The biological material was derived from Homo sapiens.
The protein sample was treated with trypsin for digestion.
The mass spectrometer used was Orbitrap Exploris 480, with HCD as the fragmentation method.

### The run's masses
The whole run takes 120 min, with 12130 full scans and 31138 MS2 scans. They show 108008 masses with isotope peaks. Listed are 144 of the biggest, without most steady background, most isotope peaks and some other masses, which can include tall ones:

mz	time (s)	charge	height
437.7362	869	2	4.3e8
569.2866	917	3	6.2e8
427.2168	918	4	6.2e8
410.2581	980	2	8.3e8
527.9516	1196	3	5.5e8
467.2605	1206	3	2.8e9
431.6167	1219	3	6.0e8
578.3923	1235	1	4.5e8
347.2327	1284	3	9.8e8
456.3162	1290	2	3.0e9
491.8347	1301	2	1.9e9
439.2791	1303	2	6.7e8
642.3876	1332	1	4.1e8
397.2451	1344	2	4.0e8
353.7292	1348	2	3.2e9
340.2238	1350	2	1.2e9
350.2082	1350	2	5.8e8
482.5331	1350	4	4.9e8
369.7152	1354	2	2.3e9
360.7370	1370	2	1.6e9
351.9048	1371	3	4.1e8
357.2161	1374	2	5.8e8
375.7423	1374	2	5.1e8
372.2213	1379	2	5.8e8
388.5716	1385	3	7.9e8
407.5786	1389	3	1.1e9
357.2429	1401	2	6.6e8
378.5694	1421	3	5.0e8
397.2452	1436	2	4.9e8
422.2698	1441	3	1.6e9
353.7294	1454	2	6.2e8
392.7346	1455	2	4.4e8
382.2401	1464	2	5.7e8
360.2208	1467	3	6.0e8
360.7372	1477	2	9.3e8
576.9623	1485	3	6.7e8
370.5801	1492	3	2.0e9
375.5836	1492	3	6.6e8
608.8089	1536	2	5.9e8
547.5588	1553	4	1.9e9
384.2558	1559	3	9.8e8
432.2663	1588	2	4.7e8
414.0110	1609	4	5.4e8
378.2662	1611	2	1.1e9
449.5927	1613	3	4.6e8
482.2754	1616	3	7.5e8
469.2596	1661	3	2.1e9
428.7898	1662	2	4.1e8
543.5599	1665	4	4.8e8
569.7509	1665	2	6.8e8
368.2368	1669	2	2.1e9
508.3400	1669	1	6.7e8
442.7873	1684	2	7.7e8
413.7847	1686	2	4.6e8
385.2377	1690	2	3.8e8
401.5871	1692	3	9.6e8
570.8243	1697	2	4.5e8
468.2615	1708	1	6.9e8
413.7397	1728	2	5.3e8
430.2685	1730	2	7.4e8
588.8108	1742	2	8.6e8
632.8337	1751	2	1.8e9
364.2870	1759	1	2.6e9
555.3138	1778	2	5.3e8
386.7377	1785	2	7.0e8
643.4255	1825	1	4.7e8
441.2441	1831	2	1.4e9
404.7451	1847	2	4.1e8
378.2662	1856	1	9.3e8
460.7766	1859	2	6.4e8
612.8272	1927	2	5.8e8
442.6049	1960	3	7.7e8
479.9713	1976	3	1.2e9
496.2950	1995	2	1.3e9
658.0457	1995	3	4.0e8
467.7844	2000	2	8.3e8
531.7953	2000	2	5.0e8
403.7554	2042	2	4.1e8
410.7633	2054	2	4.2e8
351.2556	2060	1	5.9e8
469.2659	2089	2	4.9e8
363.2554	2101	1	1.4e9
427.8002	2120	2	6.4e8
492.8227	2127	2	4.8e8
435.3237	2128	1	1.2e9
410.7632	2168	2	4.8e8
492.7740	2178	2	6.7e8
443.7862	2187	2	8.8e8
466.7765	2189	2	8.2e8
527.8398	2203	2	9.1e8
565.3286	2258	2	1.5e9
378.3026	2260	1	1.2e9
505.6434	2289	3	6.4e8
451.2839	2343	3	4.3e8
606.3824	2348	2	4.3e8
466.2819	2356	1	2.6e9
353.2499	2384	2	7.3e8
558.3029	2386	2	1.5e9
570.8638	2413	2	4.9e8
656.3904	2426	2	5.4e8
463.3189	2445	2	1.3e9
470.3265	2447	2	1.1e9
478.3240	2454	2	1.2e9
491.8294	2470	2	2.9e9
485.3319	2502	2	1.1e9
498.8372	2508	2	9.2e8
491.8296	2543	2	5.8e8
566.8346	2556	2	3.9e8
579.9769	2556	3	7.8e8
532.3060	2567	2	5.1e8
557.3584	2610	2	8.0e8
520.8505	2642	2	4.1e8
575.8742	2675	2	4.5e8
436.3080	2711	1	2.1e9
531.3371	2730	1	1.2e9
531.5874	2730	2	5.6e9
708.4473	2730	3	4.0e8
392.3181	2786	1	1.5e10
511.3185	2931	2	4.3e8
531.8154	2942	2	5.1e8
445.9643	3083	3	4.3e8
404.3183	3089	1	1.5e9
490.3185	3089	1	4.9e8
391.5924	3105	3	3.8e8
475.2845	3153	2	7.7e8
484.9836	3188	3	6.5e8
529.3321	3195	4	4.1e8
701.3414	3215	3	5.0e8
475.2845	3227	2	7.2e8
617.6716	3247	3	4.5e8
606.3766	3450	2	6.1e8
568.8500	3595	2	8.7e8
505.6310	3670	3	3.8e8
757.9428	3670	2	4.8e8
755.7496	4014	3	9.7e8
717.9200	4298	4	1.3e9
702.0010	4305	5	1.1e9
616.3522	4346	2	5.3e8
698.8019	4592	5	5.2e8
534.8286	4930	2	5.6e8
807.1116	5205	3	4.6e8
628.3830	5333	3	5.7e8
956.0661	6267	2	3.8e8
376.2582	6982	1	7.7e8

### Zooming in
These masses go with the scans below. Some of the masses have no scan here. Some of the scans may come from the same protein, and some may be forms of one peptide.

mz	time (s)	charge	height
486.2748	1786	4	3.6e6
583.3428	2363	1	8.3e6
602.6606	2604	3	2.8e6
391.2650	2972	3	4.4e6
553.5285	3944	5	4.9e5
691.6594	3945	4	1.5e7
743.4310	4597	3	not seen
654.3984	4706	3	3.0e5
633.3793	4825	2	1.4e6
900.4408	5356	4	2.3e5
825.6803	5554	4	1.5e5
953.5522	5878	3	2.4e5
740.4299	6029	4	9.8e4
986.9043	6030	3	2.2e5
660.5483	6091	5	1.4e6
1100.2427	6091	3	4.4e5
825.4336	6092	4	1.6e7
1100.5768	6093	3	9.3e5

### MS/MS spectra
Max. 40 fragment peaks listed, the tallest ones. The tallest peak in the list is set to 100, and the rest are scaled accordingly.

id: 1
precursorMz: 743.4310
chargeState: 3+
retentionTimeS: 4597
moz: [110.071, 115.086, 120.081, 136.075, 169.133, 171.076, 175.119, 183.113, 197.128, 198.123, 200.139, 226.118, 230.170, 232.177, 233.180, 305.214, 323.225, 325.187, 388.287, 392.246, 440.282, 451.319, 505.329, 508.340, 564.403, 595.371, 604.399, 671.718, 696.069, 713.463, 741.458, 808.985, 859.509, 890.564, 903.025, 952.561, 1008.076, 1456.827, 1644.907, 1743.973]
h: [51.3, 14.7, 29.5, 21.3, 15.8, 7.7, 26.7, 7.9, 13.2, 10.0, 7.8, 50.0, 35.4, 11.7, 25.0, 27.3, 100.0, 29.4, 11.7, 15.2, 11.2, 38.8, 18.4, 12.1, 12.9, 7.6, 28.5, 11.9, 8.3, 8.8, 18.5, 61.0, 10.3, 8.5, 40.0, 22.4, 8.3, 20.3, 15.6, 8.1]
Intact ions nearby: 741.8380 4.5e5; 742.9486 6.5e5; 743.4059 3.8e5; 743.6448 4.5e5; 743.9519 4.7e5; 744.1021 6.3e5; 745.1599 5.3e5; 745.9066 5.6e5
Peak assignments:
y1+	451.319
y2+	508.340
y12++	808.985
y13++	859.509
y14++	903.025
y15++	952.561
b2+	197.128
b3+	325.187
y3-NH3+	604.399
y16-NH3++	1008.076
a2+	169.133
intact tag	305.214
Best candidate: VPQVSTPTLVEVSRNLGK(tmtpro) [probable]
From: Albumin (ALB, P02768)

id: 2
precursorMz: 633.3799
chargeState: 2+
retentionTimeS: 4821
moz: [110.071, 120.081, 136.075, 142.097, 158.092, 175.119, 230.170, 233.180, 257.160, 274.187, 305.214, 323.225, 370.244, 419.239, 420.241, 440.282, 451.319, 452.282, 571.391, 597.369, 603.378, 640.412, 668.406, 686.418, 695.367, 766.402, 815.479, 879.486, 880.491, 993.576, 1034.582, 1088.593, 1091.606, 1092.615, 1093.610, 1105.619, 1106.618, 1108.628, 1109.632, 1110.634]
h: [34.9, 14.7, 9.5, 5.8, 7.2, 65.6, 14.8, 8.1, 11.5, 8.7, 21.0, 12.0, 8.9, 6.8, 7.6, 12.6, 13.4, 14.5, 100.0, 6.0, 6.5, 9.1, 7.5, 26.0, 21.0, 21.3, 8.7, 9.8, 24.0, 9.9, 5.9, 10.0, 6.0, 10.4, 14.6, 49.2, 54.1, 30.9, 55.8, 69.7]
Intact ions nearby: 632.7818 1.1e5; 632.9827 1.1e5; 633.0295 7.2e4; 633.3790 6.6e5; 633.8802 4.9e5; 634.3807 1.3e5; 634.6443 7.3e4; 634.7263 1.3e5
Peak assignments:
y1+	175.119
y2+	274.187
y5+	571.391
y6+	686.418
b1+	452.282
b3+	695.367
b4+	766.402
b5+	879.486
y1-NH3+	158.092
y2-NH3+	257.160
y3-NH3+	370.244
immonium F	120.081
intact tag	305.214
Best candidate: (tmtpro)-FQN(deam)ALLVR [possible]; (tmtpro)-FQN(deam)ALIVR [possible]
From: Albumin (ALB, P02768)

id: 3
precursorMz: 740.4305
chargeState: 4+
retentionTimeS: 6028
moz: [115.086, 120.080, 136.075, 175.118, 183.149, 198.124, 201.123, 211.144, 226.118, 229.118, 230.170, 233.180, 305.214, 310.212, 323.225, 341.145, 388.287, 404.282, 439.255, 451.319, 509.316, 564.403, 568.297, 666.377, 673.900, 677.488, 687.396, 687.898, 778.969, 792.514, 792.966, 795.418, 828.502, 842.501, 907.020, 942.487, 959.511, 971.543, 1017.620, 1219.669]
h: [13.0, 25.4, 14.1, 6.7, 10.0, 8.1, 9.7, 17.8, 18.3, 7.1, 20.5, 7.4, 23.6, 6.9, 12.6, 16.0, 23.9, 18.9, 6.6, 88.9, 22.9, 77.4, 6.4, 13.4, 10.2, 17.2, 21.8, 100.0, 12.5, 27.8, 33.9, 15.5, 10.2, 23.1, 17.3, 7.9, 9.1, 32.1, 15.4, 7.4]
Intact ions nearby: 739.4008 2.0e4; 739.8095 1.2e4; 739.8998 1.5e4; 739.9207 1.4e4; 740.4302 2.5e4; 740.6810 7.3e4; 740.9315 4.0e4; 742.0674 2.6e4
Peak assignments:
y1+	451.319
y2+	564.403
y3+	677.488
y4+	792.514
y6+	1017.620
y6++	509.316
b1+	404.282
b3+	666.377
b4+	795.418
b5+	942.487
b6++	687.898
b8++	792.966
b9++	842.501
b10++	907.020
b11++	971.543
internal PL-CO	183.149
internal PQ-CO	198.124
internal VE-CO	201.123
internal PL	211.144
internal PQ	226.118
internal VE	229.118
internal PLV	310.212
internal PQN(deam)	341.145
internal PLVE	439.255
internal PLVEE	568.297
immonium F	120.080
intact tag	305.214
Best candidate: (tmtpro)-VFDEFK(tmtpro)PLVEEPQN(deam)LIK(tmtpro) [probable]
From: Albumin (ALB, P02768)

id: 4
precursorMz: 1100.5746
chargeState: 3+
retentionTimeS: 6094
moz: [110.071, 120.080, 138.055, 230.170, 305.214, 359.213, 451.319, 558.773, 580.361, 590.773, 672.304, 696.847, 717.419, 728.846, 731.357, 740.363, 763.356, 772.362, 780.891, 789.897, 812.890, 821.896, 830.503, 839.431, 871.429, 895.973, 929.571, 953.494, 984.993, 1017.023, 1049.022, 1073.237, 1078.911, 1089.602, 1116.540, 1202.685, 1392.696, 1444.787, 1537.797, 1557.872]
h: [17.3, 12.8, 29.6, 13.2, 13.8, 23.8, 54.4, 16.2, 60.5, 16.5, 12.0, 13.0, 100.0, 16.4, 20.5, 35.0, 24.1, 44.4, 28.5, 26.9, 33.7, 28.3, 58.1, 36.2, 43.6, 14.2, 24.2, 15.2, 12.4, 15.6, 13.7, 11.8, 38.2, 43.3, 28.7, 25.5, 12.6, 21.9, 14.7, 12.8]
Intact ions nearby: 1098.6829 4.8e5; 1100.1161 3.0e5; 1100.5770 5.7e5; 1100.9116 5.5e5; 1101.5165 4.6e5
Peak assignments:
y1+	451.319
y2+	580.361
y3+	717.419
y3++	359.213
y4+	830.503
y5+	929.571
y6+	1089.602
y7+	1202.685
y9+	1444.787
y10+	1557.872
b7++	590.773
b8++	672.304
b9++	728.846
b10++	772.362
b11++	821.896
b12++	871.429
b14++	984.993
b15++	1049.022
b7-CH4SO+	1116.540
b9-CH4SO+	1392.696
b10-H2O++	763.356
b11-H2O++	812.890
p-CH4SO+++	1078.911
immonium H	110.071
intact tag	305.214
Best candidate: (tmtpro)-RM(ox)PC(cam)AEDYLSVVLNQLC(cam)VLHEK(tmtpro) selected as M+1 [likely]; (tmtpro)-RMP(ox)C(cam)AEDYLSVVLNQLC(cam)VLHEK(tmtpro) selected as M+1 [unlikely]
From: Albumin (ALB, P02768)

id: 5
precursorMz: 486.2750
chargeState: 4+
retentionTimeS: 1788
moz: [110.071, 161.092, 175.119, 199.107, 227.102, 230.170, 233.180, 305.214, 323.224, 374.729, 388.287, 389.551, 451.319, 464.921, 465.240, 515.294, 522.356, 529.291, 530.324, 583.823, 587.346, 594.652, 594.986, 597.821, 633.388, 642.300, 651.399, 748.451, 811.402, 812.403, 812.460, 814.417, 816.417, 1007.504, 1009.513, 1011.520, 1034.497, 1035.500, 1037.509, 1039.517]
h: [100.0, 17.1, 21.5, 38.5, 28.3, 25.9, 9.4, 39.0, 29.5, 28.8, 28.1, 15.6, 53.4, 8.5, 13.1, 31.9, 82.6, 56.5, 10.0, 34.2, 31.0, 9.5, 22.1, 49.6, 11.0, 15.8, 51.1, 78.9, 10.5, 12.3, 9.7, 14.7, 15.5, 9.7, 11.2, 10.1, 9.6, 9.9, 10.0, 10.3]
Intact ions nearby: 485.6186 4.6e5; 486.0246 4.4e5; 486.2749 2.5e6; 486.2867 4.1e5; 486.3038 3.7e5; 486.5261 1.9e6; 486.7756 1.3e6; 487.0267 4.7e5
Peak assignments:
y1+	451.319
y2+	522.356
y3+	651.399
y4+	748.451
y4++	374.729
b1+	465.240
b3++	529.291
b4++	597.821
y3-H2O+	633.388
internal PE-CO	199.107
internal PE	227.102
immonium H	110.071
intact tag	305.214
Best candidate: (tmtpro)-C(cam)C(cam)K(tmtpro)HPEAK(tmtpro) [confident]
From: Albumin (ALB, P02768)

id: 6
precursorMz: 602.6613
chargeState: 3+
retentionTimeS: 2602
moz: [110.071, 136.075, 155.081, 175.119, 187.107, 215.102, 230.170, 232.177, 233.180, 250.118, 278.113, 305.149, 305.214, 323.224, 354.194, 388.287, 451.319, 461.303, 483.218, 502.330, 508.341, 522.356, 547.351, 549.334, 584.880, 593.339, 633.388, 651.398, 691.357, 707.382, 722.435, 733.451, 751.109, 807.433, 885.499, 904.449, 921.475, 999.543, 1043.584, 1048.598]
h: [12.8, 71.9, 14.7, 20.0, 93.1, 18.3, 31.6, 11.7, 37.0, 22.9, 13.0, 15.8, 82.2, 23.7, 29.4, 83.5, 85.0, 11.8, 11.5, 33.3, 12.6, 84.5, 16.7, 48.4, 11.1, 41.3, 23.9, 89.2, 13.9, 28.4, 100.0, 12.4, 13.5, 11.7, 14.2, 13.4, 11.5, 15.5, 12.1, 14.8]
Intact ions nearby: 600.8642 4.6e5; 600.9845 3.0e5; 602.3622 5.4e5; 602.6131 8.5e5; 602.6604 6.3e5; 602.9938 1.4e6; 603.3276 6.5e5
Peak assignments:
y1+	451.319
y2+	522.356
y3+	651.398
y4+	722.435
y5+	885.499
y6+	999.543
b2+	215.102
b4+	807.433
b5+	921.475
y3-H2O+	633.388
b5-NH3+	904.449
a2+	187.107
internal NY-CO	250.118
internal NY	278.113
internal K(tmtpro)N	547.351
internal C(cam)K(tmtpro)	593.339
internal C(cam)K(tmtpro)N	707.382
immonium Y	136.075
intact tag	305.214
Best candidate: DVC(cam)K(tmtpro)NYAEAK(tmtpro) [confident]
From: Albumin (ALB, P02768)

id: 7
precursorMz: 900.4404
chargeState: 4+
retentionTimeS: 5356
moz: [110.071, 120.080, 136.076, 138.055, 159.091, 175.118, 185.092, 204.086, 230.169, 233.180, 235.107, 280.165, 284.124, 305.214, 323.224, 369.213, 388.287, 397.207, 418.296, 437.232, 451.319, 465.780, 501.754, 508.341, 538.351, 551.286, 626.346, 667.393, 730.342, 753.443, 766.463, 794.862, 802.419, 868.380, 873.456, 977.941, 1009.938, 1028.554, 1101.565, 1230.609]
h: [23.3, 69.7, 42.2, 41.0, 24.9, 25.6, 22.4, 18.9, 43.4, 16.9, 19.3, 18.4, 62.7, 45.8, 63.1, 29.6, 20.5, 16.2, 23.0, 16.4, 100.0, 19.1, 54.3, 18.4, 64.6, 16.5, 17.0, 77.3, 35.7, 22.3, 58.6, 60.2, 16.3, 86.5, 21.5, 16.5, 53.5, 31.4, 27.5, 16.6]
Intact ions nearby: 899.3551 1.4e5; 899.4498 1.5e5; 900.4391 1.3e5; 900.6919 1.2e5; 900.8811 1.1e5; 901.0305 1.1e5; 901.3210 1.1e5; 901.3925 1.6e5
Peak assignments:
y1+	451.319
y2+	538.351
y3+	667.393
y4+	766.463
y6+	1028.554
b4+	802.419
b5+	873.456
b5++	437.232
b6++	501.754
b7+	1101.565
b7++	551.286
b8+	1230.609
b10++	730.342
b11++	794.862
b12++	868.380
b15++	1009.938
internal PS	185.092
internal PAD	284.124
internal PSLA	369.213
internal PADL	397.207
immonium H	110.071
immonium F	120.080
intact tag	305.214
Best candidate: (tmtpro)-SHC(cam)IAEVENDEM(ox)PADLPSLAADFVESK(tmtpro) [confident]
From: Albumin (ALB, P02768)

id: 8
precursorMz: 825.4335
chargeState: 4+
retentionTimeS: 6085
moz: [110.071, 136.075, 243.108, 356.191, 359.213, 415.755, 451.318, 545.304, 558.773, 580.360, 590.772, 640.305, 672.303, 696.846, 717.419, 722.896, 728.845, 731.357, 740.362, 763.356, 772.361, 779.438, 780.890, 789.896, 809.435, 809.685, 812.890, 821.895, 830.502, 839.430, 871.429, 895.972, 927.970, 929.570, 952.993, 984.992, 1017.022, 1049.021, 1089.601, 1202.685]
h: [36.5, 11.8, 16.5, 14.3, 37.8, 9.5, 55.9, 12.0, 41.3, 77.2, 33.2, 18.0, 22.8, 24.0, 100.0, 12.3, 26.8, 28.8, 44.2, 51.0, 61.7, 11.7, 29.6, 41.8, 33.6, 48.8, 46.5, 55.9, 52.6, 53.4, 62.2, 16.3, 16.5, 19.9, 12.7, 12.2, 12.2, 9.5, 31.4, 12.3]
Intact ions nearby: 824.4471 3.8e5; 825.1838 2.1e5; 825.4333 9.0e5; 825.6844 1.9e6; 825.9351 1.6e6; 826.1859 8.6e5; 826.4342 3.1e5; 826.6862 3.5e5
Peak assignments:
y1+	451.318
y2+	580.360
y3+	717.419
y3++	359.213
y4+	830.502
y4++	415.755
y5+	929.570
y6+	1089.601
y6++	545.304
y7+	1202.685
y9++	722.896
y10++	779.438
b7++	590.772
b8++	672.303
b9++	728.845
b10++	772.361
b11++	821.895
b12++	871.429
b13++	927.970
b14++	984.992
b15++	1049.021
b10-H2O++	763.356
b11-H2O++	812.890
p-CH4SO++++	809.435
internal NQ	243.108
internal LNQ	356.191
immonium H	110.071
immonium Y	136.075
p-CH4SO++++ iso1	809.685
Best candidate: (tmtpro)-RM(ox)PC(cam)AEDYLSVVLNQLC(cam)VLHEK(tmtpro) [confident]
From: Albumin (ALB, P02768)

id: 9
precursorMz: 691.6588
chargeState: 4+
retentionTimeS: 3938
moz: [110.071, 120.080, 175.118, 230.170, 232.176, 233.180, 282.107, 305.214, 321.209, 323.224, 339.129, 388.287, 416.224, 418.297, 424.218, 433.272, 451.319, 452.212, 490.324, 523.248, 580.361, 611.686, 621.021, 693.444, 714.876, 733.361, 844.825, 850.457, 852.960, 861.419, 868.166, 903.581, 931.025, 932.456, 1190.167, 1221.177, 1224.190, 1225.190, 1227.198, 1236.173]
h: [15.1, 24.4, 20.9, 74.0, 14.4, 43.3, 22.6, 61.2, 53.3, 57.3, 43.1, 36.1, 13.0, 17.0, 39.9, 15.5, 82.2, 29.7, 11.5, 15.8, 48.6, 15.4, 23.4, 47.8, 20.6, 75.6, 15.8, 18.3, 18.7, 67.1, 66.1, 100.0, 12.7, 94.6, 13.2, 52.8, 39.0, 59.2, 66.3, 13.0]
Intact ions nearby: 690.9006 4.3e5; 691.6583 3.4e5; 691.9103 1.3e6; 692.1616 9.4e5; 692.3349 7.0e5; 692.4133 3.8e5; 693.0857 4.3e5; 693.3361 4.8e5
Peak assignments:
y1+	451.319
y2+	580.361
y3+	693.444
y5+	903.581
b1+	418.297
b3++	490.324
b6++	714.876
b7++	931.025
b7+++	621.021
intact tag	305.214
Best candidate: (tmtpro)-LK(tmtpro)EC(cam)C(cam)EK(tmtpro)PLLEK(tmtpro) [confident]
From: Albumin (ALB, P02768)

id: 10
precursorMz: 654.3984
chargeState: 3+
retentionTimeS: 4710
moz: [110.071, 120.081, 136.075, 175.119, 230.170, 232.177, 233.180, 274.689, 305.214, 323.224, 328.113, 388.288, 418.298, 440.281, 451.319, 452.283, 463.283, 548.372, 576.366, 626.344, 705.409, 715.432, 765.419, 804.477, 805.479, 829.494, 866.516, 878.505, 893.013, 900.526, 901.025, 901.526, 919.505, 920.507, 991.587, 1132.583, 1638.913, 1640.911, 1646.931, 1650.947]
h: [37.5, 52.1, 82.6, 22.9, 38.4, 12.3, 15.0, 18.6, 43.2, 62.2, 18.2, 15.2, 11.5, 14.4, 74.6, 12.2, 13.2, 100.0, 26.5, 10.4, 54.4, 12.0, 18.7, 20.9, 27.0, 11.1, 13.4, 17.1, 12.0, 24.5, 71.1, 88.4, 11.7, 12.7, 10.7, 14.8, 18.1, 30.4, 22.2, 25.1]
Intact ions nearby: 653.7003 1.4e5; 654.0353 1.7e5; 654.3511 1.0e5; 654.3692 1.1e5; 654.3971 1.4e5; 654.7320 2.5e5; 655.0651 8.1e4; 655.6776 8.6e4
Peak assignments:
y1+	451.319
y3+	715.432
b1+	452.283
b4+	765.419
b5+	878.505
b6+	991.587
b9++	705.409
immonium F	120.081
immonium Y	136.075
intact tag	305.214
Best candidate: (tmtpro)-FQNALLVRYTK(tmtpro) [confident]
From: Albumin (ALB, P02768)

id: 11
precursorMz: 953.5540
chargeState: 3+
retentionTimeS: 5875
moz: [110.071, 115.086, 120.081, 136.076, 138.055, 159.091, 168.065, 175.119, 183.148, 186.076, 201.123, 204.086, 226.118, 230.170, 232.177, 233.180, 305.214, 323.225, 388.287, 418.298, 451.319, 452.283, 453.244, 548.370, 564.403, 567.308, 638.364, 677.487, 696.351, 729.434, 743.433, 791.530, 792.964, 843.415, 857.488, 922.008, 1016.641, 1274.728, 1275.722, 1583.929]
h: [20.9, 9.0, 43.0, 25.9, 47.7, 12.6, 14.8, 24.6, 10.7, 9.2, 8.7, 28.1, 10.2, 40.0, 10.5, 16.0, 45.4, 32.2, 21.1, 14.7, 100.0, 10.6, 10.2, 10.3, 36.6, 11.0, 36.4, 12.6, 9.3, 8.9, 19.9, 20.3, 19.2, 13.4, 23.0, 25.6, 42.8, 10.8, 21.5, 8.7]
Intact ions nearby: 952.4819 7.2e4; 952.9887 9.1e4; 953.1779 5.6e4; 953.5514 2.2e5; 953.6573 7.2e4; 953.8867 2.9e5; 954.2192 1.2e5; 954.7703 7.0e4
Compared with scan 3, this peptide measures about 100.05 Da lighter. The peaks in common include scan 3's y1+, y2+ and y3+.
Peak assignments:
y1+	451.319
y2+	564.403
y3+	677.487
y4+	791.530
y6+	1016.641
y8+	1274.728
y11+	1583.929
b1+	452.283
b2+	567.308
b3+	696.351
b4+	843.415
b5+	1275.722
b5++	638.364
b7++	743.433
b8++	792.964
b9++	857.488
b10++	922.008
internal PQ	226.118
internal PQNL	453.244
immonium F	120.081
intact tag	305.214
Best candidate: (tmtpro)-FDEFK(tmtpro)PLVEEPQNLIK(tmtpro) [confident]
From: Albumin (ALB, P02768)

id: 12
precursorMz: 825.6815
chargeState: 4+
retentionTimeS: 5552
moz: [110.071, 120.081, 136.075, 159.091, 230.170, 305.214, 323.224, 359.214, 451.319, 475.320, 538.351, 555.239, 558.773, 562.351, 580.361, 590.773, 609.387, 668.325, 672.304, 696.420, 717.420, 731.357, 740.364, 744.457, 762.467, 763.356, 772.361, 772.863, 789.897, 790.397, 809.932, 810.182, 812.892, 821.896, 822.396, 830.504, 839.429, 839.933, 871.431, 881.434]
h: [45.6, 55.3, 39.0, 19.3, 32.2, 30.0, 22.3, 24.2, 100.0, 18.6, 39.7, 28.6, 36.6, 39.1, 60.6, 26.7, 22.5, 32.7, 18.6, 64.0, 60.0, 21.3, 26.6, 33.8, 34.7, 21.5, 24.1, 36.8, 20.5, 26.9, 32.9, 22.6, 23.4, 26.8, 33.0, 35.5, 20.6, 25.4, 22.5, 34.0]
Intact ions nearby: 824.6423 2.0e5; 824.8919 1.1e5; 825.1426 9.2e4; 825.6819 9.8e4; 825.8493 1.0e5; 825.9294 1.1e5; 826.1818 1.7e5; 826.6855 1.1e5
Peak assignments:
y1+	451.319
y2+	580.361
y3+	717.420
y3++	359.214
y4+	830.504
b7++	590.773
b8++	672.304
b10++	772.361
b11++	821.896
b12++	871.431
y2-H2O+	562.351
b10-H2O++	763.356
b11-H2O++	812.892
immonium H	110.071
immonium Y	136.075
intact tag	305.214
b10++ iso1	772.863
b11++ iso1	822.396
Best candidate: (tmtpro)-RM(ox)PC(cam)AEDYLSVVLN(deam)QLC(cam)VLHEK(tmtpro) [unlikely]; (tmtpro)-RM(ox)PC(cam)AEDYLSVVLNQ(deam)LC(cam)VLHEK(tmtpro) [unlikely]
From: Albumin (ALB, P02768), if the peptide is right

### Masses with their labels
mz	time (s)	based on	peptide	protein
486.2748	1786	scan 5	(tmtpro)-C(cam)C(cam)K(tmtpro)HPEAK(tmtpro)	ALB
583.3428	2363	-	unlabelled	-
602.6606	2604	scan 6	DVC(cam)K(tmtpro)NYAEAK(tmtpro)	ALB
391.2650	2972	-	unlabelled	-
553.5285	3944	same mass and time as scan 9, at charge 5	(tmtpro)-LK(tmtpro)EC(cam)C(cam)EK(tmtpro)PLLEK(tmtpro)	ALB
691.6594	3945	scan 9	(tmtpro)-LK(tmtpro)EC(cam)C(cam)EK(tmtpro)PLLEK(tmtpro)	ALB
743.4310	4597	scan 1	VPQVSTPTLVEVSRNLGK(tmtpro)	ALB
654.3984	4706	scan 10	(tmtpro)-FQNALLVRYTK(tmtpro)	ALB
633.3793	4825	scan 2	(tmtpro)-FQN(deam)ALLVR (I or L uncertain)	ALB
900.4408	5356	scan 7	(tmtpro)-SHC(cam)IAEVENDEM(ox)PADLPSLAADFVESK(tmtpro)	ALB
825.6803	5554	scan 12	(tmtpro)-RM(ox)PC(cam)AEDYLSVVLN(deam)QLC(cam)VLHEK(tmtpro) (only a guess)	ALB, if the peptide is right
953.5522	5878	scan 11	(tmtpro)-FDEFK(tmtpro)PLVEEPQNLIK(tmtpro)	ALB
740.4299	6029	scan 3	(tmtpro)-VFDEFK(tmtpro)PLVEEPQN(deam)LIK(tmtpro)	ALB
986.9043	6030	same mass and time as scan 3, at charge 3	(tmtpro)-VFDEFK(tmtpro)PLVEEPQN(deam)LIK(tmtpro)	ALB
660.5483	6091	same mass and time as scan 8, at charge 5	(tmtpro)-RM(ox)PC(cam)AEDYLSVVLNQLC(cam)VLHEK(tmtpro)	ALB
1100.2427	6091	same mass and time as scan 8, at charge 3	(tmtpro)-RM(ox)PC(cam)AEDYLSVVLNQLC(cam)VLHEK(tmtpro)	ALB
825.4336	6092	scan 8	(tmtpro)-RM(ox)PC(cam)AEDYLSVVLNQLC(cam)VLHEK(tmtpro)	ALB
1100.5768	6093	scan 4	(tmtpro)-RM(ox)PC(cam)AEDYLSVVLNQLC(cam)VLHEK(tmtpro) selected as M+1 (site uncertain)	ALB

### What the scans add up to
- Scans 1, 2, 3, 4, 5, 6, 7, 8, 9, 10 and 11: 10 peptides of Albumin (ALB, P02768). These scans cover residues 299-347, 397-413, 427-437, 439-456 and 461-490 of its 609 residues. Scan 12 may belong here too.